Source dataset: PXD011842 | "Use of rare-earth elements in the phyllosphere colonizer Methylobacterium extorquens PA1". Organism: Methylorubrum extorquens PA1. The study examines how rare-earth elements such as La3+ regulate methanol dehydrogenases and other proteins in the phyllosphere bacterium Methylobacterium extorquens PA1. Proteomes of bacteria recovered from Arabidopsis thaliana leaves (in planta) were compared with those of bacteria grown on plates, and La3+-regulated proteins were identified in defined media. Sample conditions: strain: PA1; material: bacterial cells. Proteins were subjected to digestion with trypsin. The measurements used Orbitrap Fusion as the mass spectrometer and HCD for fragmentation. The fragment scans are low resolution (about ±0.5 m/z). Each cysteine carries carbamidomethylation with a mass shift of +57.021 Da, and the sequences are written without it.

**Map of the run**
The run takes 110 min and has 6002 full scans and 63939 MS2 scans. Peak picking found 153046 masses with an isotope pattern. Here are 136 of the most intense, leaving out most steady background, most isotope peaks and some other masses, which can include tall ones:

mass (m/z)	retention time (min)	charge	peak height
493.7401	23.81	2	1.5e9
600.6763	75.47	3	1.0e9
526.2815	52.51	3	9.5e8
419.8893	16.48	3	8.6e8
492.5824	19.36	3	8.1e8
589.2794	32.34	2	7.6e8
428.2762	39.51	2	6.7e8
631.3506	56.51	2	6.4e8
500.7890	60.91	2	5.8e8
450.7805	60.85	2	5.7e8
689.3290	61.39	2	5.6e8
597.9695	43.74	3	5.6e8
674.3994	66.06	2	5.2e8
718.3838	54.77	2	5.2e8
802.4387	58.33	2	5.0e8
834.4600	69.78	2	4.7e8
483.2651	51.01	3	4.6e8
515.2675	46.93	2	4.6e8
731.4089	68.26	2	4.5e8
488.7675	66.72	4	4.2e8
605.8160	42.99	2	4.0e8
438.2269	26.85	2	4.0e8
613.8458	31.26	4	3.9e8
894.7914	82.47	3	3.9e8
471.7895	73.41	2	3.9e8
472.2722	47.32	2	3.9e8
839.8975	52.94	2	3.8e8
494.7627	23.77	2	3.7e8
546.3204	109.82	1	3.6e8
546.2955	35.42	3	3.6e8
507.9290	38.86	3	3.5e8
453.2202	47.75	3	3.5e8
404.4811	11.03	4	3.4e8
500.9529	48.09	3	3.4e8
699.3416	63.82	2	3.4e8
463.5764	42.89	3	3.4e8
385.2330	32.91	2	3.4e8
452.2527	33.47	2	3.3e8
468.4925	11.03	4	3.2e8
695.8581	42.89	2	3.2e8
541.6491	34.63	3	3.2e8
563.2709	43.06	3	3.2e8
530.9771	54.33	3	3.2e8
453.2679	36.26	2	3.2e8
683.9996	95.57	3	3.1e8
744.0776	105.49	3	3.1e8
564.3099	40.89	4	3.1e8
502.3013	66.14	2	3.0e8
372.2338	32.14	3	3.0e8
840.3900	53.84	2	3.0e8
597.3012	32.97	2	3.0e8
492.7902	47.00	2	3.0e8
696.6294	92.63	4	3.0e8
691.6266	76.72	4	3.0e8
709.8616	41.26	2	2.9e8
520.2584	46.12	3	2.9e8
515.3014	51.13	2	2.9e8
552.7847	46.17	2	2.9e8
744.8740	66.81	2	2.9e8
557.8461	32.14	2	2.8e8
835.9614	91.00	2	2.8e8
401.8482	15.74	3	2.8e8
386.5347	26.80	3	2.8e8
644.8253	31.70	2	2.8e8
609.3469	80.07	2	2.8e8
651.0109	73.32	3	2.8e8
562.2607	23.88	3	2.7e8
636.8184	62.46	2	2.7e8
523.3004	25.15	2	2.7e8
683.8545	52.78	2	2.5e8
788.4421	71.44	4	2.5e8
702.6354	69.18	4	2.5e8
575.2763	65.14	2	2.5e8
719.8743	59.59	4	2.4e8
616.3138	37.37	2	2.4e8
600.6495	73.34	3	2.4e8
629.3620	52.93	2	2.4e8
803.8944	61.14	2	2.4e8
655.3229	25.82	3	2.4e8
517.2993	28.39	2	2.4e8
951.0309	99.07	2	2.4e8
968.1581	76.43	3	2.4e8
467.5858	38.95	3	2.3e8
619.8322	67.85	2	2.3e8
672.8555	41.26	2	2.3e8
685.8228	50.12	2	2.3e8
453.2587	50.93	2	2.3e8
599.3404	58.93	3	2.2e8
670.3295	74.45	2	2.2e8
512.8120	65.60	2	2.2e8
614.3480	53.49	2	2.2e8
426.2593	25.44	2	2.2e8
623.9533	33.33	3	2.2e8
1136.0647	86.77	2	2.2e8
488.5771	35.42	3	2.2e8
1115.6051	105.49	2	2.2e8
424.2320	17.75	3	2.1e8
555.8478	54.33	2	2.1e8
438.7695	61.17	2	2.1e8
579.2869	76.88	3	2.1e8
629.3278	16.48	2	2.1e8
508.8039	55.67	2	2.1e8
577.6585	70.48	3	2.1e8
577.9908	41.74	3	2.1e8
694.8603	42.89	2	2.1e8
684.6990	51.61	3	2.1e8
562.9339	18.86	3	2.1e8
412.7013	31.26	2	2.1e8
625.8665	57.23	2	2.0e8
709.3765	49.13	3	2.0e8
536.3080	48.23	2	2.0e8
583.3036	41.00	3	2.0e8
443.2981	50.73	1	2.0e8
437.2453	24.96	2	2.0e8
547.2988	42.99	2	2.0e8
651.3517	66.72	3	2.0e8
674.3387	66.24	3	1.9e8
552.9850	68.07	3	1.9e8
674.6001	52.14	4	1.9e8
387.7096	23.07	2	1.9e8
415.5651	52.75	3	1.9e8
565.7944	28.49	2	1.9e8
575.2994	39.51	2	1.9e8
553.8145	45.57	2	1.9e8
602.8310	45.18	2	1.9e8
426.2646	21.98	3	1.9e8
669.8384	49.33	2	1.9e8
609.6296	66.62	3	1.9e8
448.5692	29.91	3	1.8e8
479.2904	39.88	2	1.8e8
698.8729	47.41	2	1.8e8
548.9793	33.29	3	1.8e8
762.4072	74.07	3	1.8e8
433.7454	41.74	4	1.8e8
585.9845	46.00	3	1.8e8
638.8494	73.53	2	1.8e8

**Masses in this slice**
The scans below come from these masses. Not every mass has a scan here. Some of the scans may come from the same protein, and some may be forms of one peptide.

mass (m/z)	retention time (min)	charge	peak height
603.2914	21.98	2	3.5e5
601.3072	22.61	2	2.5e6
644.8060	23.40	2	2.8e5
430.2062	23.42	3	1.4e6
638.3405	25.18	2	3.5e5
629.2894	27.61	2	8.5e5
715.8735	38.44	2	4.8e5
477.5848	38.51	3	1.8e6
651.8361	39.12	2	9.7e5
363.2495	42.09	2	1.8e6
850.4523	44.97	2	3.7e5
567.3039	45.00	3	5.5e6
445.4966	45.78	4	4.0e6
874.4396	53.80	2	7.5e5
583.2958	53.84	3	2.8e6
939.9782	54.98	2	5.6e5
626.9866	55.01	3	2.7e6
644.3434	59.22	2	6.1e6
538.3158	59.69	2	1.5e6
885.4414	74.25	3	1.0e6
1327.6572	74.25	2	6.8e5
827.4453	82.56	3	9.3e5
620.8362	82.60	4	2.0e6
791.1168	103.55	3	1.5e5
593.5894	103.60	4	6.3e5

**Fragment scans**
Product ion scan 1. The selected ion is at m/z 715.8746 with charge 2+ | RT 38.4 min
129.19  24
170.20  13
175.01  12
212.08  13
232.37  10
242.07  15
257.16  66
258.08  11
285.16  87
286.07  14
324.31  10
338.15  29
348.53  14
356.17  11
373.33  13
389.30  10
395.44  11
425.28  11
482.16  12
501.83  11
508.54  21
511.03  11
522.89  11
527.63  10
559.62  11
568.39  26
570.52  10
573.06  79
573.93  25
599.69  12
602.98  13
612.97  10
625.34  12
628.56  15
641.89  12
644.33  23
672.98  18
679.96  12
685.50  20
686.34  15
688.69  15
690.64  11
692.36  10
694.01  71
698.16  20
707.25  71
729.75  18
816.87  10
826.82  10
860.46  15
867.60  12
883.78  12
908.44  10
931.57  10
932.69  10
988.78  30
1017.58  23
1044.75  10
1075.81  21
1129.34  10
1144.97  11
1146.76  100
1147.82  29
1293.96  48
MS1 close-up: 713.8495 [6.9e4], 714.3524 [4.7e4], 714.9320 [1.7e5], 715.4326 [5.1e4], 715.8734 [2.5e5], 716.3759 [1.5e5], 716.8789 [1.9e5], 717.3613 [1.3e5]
Hits:
  HFASGAGITAETIR, probability 0.99
Fragment assignments:
389.30,y3
690.64,y6
931.57,y9
988.78,y10
1075.81,y11
1146.76,y12
1293.96,y13
285.16,b2
356.17,b3
628.56,b7
425.28,b4-H2O
257.16,a2
707.25,parent-H2O²⁺
1147.82,y12 iso1

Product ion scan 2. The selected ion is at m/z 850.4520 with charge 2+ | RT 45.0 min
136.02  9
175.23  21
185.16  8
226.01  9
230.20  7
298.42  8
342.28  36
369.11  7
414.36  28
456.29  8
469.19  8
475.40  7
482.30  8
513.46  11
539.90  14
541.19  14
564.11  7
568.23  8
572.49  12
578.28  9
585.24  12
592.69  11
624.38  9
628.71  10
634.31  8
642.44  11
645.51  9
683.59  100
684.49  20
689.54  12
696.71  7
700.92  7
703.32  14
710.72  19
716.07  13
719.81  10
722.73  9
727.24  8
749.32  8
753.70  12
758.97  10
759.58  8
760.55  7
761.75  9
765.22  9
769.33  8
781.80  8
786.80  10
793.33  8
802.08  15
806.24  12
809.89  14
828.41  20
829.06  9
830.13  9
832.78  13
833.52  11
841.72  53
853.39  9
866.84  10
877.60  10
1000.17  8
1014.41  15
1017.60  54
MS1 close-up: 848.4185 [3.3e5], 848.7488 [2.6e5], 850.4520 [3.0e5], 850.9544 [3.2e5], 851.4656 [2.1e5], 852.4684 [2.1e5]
Hits:
  ALGTTSEEIDIRPAAR, probability 0.90
Fragment assignments:
175.23,y1
414.36,y4
683.59,y6
456.29,y8²⁺
185.16,b2
1017.60,b10
513.46,b6-H2O
642.44,b7-H2O
841.72,parent-H2O²⁺
684.49,y6 iso1

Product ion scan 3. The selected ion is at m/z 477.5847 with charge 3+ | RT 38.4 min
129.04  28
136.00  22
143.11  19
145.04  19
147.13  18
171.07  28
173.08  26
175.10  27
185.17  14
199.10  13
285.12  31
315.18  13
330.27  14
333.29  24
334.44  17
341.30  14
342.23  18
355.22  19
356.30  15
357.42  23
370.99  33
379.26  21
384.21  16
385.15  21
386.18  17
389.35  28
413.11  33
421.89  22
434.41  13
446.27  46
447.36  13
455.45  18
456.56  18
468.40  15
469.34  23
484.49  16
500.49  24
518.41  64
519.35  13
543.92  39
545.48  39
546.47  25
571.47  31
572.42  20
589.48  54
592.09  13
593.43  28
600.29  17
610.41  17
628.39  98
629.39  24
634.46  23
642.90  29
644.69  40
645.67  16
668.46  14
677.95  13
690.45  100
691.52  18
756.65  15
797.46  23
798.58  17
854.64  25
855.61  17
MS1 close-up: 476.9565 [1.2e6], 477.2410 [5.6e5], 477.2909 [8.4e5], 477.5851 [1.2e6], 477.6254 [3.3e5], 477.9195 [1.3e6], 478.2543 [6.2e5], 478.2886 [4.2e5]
The same neutral mass as scan 1, at another charge and at about the same time. Shared peaks include that scan's b2, b7, y3 and y6.
Hits:
  HFASGAGITAETIR, probability 0.99
Fragment assignments:
175.10,y1
389.35,y3
518.41,y4
589.48,y5
690.45,y6
285.12,b2
571.47,b6
628.39,b7
370.99,b8²⁺
610.41,b7-H2O
421.89,b9²⁺ or y8-H2O²⁺
519.35,y4 iso1
629.39,b7 iso1
691.52,y6 iso1

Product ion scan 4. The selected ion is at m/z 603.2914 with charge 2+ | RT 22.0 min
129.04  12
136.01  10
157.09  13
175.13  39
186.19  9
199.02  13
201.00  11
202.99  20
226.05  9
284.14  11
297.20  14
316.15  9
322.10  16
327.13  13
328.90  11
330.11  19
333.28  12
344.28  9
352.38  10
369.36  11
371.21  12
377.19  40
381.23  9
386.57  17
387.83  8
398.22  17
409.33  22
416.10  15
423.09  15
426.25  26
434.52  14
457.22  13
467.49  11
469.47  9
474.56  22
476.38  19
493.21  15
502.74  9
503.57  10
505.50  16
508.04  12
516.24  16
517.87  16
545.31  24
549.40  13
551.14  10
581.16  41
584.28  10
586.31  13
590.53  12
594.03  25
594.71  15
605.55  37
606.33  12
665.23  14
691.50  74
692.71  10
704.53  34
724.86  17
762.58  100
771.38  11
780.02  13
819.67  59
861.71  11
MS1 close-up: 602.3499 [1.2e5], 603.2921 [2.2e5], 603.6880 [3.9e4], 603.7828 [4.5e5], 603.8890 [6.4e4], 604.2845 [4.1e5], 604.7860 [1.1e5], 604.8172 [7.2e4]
Hits:
  GAESVAGEATTGR, probability 0.99
Fragment assignments:
175.13,y1
333.28,y3
434.52,y4
505.50,y5
691.50,y7
762.58,y8
861.71,y9
129.04,b2
327.13,b4-H2O
426.25,b5-H2O
594.71,parent-H2O²⁺

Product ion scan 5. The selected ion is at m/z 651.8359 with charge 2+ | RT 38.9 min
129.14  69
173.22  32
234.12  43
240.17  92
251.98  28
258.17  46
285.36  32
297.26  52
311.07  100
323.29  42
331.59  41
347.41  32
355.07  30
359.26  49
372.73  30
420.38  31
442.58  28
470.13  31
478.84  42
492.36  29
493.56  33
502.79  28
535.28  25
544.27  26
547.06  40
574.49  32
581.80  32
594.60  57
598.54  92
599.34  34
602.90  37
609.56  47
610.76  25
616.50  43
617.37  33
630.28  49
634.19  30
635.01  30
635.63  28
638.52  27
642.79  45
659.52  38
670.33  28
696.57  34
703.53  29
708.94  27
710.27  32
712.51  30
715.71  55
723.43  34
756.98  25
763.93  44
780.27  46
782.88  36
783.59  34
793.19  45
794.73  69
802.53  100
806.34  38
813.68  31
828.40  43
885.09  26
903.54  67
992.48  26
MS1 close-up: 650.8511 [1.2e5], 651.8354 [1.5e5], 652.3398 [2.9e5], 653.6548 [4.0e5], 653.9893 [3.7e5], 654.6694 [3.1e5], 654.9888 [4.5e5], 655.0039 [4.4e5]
Hits:
  EQAATSVQEALR, probability 0.99
Fragment assignments:
359.26,y3
616.50,y5
802.53,y7
903.54,y8
258.17,b2
240.17,b2-H2O
670.33,b7-NH3
642.79,parent-H2O²⁺

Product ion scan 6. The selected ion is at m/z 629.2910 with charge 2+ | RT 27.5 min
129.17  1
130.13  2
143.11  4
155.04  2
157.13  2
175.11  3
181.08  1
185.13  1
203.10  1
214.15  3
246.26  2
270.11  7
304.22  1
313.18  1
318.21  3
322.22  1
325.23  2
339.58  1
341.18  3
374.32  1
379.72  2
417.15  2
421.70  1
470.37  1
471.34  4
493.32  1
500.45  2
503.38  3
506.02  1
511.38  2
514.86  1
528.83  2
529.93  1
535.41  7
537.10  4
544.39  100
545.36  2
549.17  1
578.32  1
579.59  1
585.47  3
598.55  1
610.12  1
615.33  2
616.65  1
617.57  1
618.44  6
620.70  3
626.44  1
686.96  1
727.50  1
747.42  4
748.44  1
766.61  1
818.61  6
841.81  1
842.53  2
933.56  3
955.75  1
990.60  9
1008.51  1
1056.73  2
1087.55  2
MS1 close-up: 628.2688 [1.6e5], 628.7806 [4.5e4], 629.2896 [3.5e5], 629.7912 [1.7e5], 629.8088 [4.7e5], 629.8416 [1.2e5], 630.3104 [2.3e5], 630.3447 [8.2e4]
Hits:
  GLPGDAEDEQAR, probability 0.99
Fragment assignments:
175.11,y1
503.38,y4
618.44,y5
747.42,y6
818.61,y7
933.56,y8
990.60,y9
544.39,y10²⁺
535.41,y10-H2O²⁺
143.11,a2
748.44,y6 iso1

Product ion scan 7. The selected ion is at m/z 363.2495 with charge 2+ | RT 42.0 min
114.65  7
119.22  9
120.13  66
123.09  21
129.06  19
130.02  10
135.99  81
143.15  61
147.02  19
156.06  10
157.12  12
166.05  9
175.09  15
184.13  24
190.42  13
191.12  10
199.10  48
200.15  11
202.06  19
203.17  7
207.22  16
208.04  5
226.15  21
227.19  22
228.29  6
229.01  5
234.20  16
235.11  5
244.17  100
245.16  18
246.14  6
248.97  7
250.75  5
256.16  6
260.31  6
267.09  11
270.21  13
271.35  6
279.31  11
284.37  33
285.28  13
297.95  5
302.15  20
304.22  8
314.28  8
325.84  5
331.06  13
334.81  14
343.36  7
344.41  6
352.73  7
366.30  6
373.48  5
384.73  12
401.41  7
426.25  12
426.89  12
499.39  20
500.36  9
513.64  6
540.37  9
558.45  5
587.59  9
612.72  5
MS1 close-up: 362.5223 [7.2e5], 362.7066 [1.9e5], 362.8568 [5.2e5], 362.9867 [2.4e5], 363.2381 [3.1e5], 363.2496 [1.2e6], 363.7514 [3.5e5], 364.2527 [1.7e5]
Hits:
  LLGVVPK, probability 0.99
Fragment assignments:
147.02,y1
244.17,y2
343.36,y3
499.39,y5
227.19,b2
284.37,b3
129.06,y1-H2O
226.15,y2-H2O
199.10,a2
256.16,a3
500.36,y5 iso1

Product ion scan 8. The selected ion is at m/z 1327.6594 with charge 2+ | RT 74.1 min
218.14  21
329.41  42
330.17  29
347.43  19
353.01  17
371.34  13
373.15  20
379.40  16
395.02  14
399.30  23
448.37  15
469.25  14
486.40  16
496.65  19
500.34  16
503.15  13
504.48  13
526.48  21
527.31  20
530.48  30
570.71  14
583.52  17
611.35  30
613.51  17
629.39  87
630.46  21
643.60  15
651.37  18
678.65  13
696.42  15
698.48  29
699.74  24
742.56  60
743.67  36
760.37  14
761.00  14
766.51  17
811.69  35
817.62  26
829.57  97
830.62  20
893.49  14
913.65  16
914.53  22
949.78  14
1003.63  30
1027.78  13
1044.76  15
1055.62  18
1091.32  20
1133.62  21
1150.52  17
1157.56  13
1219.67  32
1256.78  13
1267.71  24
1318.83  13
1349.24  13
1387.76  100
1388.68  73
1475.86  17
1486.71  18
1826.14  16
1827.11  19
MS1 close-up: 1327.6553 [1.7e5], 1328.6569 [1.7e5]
Hits:
  AVLDTEISPELVPASEGEGPQSTEAK, probability 0.99
Fragment assignments:
218.14,y2
347.43,y3
448.37,y4
760.37,y7
817.62,y8
1003.63,y10
1219.67,y12
1387.76,y14
1486.71,y15
1826.14,y18
913.65,y18²⁺
399.30,b4
500.34,b5
629.39,b6
742.56,b7
829.57,b8
1055.62,b10
1267.71,b12
611.35,b6-H2O
371.34,a4
1318.83,parent-H2O²⁺
630.46,b6 iso1
743.67,b7 iso1
830.62,b8 iso1
1388.68,y14 iso1
1827.11,y18 iso1

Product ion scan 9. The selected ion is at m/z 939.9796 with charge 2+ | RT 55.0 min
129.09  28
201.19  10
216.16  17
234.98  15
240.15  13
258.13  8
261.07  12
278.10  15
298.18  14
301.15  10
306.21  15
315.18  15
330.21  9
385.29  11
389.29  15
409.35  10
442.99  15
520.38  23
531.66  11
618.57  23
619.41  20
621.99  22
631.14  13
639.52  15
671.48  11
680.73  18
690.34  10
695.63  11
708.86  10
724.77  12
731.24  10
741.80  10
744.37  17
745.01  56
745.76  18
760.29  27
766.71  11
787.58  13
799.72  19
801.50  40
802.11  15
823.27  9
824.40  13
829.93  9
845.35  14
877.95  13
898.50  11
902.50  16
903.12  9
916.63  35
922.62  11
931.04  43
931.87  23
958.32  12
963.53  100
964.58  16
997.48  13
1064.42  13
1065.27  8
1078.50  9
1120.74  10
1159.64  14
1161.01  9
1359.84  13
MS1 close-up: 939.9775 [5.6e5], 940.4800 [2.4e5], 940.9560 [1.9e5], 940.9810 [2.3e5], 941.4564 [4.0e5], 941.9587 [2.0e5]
Hits:
  GLEKPSDHVPVTVELSDG, probability 0.90
Fragment assignments:
278.10,y3
520.38,y5
916.63,y9
963.53,b9
1159.64,b11
1359.84,b13
745.01,b14²⁺
898.50,y9-H2O
801.50,b15²⁺ or y8-H2O
931.04,parent-H2O²⁺
964.58,b9 iso1

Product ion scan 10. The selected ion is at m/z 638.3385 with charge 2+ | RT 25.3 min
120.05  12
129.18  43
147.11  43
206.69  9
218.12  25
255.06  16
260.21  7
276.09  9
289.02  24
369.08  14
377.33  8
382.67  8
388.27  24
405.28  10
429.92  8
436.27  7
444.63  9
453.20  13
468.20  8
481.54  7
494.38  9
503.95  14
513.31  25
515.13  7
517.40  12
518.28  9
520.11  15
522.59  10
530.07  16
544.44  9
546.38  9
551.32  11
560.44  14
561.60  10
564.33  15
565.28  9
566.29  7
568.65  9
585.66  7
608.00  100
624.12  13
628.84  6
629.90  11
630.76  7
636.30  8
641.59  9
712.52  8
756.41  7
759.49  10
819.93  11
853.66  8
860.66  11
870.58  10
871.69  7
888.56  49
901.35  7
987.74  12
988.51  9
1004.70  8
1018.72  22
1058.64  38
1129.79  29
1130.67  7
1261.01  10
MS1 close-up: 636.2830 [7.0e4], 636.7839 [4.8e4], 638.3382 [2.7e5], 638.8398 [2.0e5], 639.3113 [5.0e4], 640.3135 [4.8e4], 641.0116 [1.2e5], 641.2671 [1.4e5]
Hits:
  TRFAPGEEVAAK, probability 0.98
Fragment assignments:
147.11,y1
218.12,y2
517.40,y5
1018.72,y10
405.28,b3
759.49,b7
888.56,b8
987.74,b9
494.38,b9²⁺
1058.64,b10
530.07,b10²⁺
1129.79,b11
129.18,y1-H2O
853.66,y9-H2O
870.58,b8-H2O
377.33,a3
388.27,y4 or b3-NH3
120.05,F immonium
1130.67,b11 iso1

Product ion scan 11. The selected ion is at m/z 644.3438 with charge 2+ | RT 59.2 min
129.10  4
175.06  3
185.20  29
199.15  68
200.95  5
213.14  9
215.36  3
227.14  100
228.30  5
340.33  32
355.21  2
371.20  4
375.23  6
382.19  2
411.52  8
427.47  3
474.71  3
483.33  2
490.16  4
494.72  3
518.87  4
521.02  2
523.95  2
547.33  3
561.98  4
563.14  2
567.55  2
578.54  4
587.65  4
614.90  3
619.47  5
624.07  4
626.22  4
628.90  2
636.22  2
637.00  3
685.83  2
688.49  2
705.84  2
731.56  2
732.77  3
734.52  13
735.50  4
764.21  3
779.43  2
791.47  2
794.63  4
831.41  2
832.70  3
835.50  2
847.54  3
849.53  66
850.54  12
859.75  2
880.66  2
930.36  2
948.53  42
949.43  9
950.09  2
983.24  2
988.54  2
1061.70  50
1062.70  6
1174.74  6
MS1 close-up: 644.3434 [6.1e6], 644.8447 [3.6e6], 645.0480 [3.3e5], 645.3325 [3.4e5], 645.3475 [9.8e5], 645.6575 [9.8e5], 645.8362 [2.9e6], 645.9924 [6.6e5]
Hits:
  ILLVDDEDTVR, probability 0.99
Fragment assignments:
175.06,y1
375.23,y3
619.47,y5
734.52,y6
849.53,y7
948.53,y8
1061.70,y9
1174.74,y10
227.14,b2
340.33,b3
831.41,y7-H2O
199.15,a2
411.52,a4
735.50,y6 iso1
850.54,y7 iso1
949.43,y8 iso1
1062.70,y9 iso1

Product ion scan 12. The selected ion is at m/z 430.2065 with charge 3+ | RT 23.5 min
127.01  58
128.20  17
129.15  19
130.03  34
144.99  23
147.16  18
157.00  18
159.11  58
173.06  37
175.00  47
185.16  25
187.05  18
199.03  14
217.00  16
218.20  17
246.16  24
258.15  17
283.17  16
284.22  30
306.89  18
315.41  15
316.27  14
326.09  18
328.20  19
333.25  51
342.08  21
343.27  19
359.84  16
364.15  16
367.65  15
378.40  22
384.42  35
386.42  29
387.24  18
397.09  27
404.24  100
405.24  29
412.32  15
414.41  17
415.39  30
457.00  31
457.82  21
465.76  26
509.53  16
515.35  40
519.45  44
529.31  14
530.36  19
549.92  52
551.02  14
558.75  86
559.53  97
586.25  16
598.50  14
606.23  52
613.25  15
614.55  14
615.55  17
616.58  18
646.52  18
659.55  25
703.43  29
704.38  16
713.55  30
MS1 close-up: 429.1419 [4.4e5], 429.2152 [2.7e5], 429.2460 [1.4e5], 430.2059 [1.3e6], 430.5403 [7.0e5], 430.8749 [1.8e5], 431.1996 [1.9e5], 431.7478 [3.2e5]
Hits:
  GDWRAPSDASAR, probability 0.99
Fragment assignments:
175.00,y1
246.16,y2
333.25,y3
404.24,y4
519.45,y5
606.23,y6
703.43,y7
465.76,y9²⁺
558.75,y10²⁺
616.58,y11²⁺
173.06,b2
515.35,b4
258.15,b4²⁺
586.25,b5
159.11,W immonium
405.24,y4 iso1
704.38,y7 iso1

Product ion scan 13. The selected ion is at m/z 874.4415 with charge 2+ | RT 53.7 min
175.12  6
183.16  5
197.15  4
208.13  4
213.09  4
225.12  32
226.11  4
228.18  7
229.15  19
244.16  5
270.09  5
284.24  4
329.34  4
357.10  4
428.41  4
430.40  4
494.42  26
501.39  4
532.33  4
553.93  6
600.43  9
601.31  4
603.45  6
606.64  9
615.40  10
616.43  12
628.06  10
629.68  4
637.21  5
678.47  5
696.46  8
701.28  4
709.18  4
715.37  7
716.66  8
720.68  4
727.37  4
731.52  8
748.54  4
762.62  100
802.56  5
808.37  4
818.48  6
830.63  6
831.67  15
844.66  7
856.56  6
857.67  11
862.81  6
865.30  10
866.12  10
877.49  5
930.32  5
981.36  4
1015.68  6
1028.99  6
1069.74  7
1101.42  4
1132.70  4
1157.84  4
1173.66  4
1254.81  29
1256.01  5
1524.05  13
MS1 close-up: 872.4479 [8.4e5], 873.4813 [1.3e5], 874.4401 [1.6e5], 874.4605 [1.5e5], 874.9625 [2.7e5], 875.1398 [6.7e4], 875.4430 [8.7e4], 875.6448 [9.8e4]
Hits:
  SHPGDPAANVADISGLAR, probability 0.99
Fragment assignments:
175.12,y1
616.43,y6
731.52,y7
802.56,y8
1015.68,y10
1157.84,y12
1254.81,y13
628.06,y13²⁺
1524.05,y16
762.62,y16²⁺
225.12,b2
494.42,b5
1132.70,b12
228.18,y2-H2O
229.15,y2-NH3
1069.74,y11-NH3
715.37,b8-H2O
197.15,a2
865.30,parent-H2O²⁺

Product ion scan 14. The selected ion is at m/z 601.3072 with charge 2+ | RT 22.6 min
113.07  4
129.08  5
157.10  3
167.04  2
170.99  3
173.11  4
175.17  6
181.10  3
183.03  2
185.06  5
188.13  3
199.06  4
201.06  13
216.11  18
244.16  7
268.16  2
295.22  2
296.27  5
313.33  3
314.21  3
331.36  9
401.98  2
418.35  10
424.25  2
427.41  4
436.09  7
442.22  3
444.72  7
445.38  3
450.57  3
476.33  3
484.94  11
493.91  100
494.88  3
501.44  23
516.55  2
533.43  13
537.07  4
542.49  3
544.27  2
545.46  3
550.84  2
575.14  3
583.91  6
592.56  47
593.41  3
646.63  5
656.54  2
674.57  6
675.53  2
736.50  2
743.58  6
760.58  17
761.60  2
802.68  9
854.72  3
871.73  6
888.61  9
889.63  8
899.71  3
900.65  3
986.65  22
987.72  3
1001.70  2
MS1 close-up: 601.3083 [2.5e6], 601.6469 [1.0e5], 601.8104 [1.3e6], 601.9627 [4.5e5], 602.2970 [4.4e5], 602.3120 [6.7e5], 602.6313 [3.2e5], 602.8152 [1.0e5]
Hits:
  TNPSQETLSPK, probability 0.99
Fragment assignments:
244.16,y2
331.36,y3
545.46,y5
674.57,y6
802.68,y7
401.98,y7²⁺
986.65,y9
493.91,y9²⁺
216.11,b2
427.41,y4-NH3
656.54,y6-H2O
484.94,y9-H2O²⁺
295.22,b3-H2O
296.27,b3-NH3
188.13,a2
592.56,parent-H2O²⁺
675.53,y6 iso1
987.72,y9 iso1

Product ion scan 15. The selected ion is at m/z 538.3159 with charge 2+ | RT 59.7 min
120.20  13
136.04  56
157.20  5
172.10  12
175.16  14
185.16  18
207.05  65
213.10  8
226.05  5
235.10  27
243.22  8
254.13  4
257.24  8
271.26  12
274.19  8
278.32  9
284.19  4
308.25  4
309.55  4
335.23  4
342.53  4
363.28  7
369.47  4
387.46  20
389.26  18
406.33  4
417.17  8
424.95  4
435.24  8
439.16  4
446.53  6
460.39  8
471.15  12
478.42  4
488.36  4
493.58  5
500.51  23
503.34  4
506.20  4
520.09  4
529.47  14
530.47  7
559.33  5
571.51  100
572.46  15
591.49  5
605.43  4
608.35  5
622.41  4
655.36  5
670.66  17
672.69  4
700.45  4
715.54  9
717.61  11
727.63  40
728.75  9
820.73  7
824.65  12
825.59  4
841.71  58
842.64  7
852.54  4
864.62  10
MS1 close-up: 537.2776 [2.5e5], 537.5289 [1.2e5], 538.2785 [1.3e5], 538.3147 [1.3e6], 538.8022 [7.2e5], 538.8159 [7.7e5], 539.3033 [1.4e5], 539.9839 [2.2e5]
Hits:
  AYNGVALLVR, probability 0.99
Fragment assignments:
175.16,y1
274.19,y2
387.46,y3
500.51,y4
571.51,y5
670.66,y6
727.63,y7
841.71,y8
235.10,b2
406.33,b4
157.20,y1-H2O
257.24,y2-NH3
369.47,y3-H2O
824.65,y8-NH3
389.26,b4-NH3
488.36,b5-NH3
559.33,b6-NH3
207.05,a2
529.47,parent-H2O²⁺
136.04,Y immonium
572.46,y5 iso1
728.75,y7 iso1
825.59,y8-NH3 iso1
842.64,y8 iso1

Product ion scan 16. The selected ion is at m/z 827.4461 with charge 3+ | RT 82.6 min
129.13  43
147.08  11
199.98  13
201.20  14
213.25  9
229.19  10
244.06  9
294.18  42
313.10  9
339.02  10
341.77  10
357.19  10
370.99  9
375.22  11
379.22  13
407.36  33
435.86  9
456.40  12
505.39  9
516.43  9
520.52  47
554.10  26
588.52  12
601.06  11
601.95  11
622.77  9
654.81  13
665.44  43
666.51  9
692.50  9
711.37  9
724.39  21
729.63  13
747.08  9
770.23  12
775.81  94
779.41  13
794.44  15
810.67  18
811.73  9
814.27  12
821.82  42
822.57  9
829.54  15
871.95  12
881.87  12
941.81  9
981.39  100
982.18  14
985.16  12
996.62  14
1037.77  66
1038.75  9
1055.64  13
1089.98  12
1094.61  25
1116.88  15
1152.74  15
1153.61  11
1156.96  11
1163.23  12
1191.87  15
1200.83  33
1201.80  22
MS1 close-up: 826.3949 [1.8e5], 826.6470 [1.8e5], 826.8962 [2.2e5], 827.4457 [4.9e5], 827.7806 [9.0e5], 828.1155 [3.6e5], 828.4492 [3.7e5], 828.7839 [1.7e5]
Hits:
  VGHLLGFLDEAKPDVVCLQELK, probability 0.90
Fragment assignments:
147.08,y1
1200.83,y10
601.06,y10²⁺
981.39,y17²⁺
1037.77,y18²⁺
775.81,y20³⁺
294.18,b3
407.36,b4
520.52,b5
724.39,b7
1152.74,b11
747.08,b14²⁺
129.13,a2 or y1-H2O
821.82,parent-H2O³⁺
1153.61,b11 iso1
1201.80,y10 iso1

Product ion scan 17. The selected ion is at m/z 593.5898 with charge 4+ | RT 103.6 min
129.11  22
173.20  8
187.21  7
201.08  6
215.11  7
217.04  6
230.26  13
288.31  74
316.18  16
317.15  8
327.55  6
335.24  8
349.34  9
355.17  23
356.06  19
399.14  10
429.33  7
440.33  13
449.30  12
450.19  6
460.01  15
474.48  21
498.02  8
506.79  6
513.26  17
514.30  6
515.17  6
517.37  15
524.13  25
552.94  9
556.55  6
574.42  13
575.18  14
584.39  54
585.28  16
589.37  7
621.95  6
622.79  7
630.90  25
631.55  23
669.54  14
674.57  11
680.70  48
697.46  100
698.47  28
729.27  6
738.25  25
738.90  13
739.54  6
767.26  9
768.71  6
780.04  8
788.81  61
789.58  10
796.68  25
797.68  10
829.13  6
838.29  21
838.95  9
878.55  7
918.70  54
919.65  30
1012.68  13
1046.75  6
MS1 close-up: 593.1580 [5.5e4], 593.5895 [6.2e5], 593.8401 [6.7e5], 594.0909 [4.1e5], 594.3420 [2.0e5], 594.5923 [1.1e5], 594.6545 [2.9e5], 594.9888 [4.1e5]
Hits:
  ARGLDAIVTDVLTKPFSLADLR, probability 0.99
Fragment assignments:
288.31,y2
474.48,y4
674.57,y6
918.70,y8
460.01,y8²⁺
1046.75,y9
524.13,y9²⁺
574.42,y10²⁺
630.90,y11²⁺
680.70,y12²⁺
738.25,y13²⁺
788.81,y14²⁺
838.29,y15²⁺
513.26,b5
584.39,b6
697.46,b7
349.34,b7²⁺
796.68,b8
399.14,b8²⁺
449.30,b9²⁺
1012.68,b10
506.79,b10²⁺
621.95,y11-H2O²⁺
829.13,y15-H2O²⁺
767.26,b15-H2O²⁺
669.54,a7
589.37,parent-H2O⁴⁺
514.30,b5 iso1
585.28,b6 iso1
698.47,b7 iso1
797.68,b8 iso1
919.65,y8 iso1

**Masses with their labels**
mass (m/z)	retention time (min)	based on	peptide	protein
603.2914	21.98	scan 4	GAESVAGEATTGR	TonB-dependent siderophore receptor (A0AAX3WH88)
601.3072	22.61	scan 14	TNPSQETLSPK	nadE
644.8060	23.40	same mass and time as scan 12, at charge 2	GDWRAPSDASAR	nadE
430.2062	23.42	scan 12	GDWRAPSDASAR	nadE
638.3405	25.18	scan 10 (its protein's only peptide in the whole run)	TRFAPGEEVAAK	ureE (rests on one peptide)
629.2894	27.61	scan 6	GLPGDAEDEQAR	Exodeoxyribonuclease III (A0A1S1P581)
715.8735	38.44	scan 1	HFASGAGITAETIR	nadE
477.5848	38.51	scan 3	HFASGAGITAETIR	nadE
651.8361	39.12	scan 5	EQAATSVQEALR	TonB-dependent siderophore receptor (A0AAX3WH88)
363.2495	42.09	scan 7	LLGVVPK	nadE
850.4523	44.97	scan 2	ALGTTSEEIDIRPAAR	nadE
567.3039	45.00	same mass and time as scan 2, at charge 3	ALGTTSEEIDIRPAAR	nadE
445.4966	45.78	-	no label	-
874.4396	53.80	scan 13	SHPGDPAANVADISGLAR	nadE
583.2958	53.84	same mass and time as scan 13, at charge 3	SHPGDPAANVADISGLAR	nadE
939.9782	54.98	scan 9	GLEKPSDHVPVTVELSDG	Exodeoxyribonuclease III (A0A1S1P581)
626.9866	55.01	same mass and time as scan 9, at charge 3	GLEKPSDHVPVTVELSDG	Exodeoxyribonuclease III (A0A1S1P581)
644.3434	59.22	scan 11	ILLVDDEDTVR	Response regulator (A0A1S1P7C4)
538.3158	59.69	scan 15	AYNGVALLVR	Exodeoxyribonuclease III (A0A1S1P581)
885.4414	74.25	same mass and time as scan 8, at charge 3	AVLDTEISPELVPASEGEGPQSTEAK	nadE
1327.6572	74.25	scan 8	AVLDTEISPELVPASEGEGPQSTEAK	nadE
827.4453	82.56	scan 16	VGHLLGFLDEAKPDVVCLQELK	Exodeoxyribonuclease III (A0A1S1P581)
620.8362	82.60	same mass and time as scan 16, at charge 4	VGHLLGFLDEAKPDVVCLQELK	Exodeoxyribonuclease III (A0A1S1P581)
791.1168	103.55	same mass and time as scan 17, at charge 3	ARGLDAIVTDVLTKPFSLADLR	Response regulator (A0A1S1P7C4)
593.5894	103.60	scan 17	ARGLDAIVTDVLTKPFSLADLR	Response regulator (A0A1S1P7C4)

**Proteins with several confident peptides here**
- Scans 1, 2, 3, 7, 8, 12, 13 and 14: 7 peptides of Glutamine-dependent NAD(+) synthetase (nadE, B7KN64, Methylorubrum extorquens). These scans cover residues 2-12, 32-49, 126-132, 146-159, 428-443, 546-571 and 666-677 of its 690 residues.
- Scans 4 and 5: 2 peptides of TonB-dependent siderophore receptor (KEC54_03670, A0AAX3WH88, Methylorubrum extorquens). These scans cover residues 99-110 and 486-498 of its 728 residues.
- Scans 6, 9, 15 and 16: 4 peptides of Exodeoxyribonuclease III (BK022_16790, A0A1S1P581, Methylorubrum extorquens). These scans cover residues 15-36, 61-70, 81-92 and 247-264 of its 264 residues.
- Scans 11 and 17: 2 peptides of Response regulator (BK022_08310, A0A1S1P7C4, Methylorubrum extorquens). These scans cover residues 4-14 and 91-112 of its 121 residues.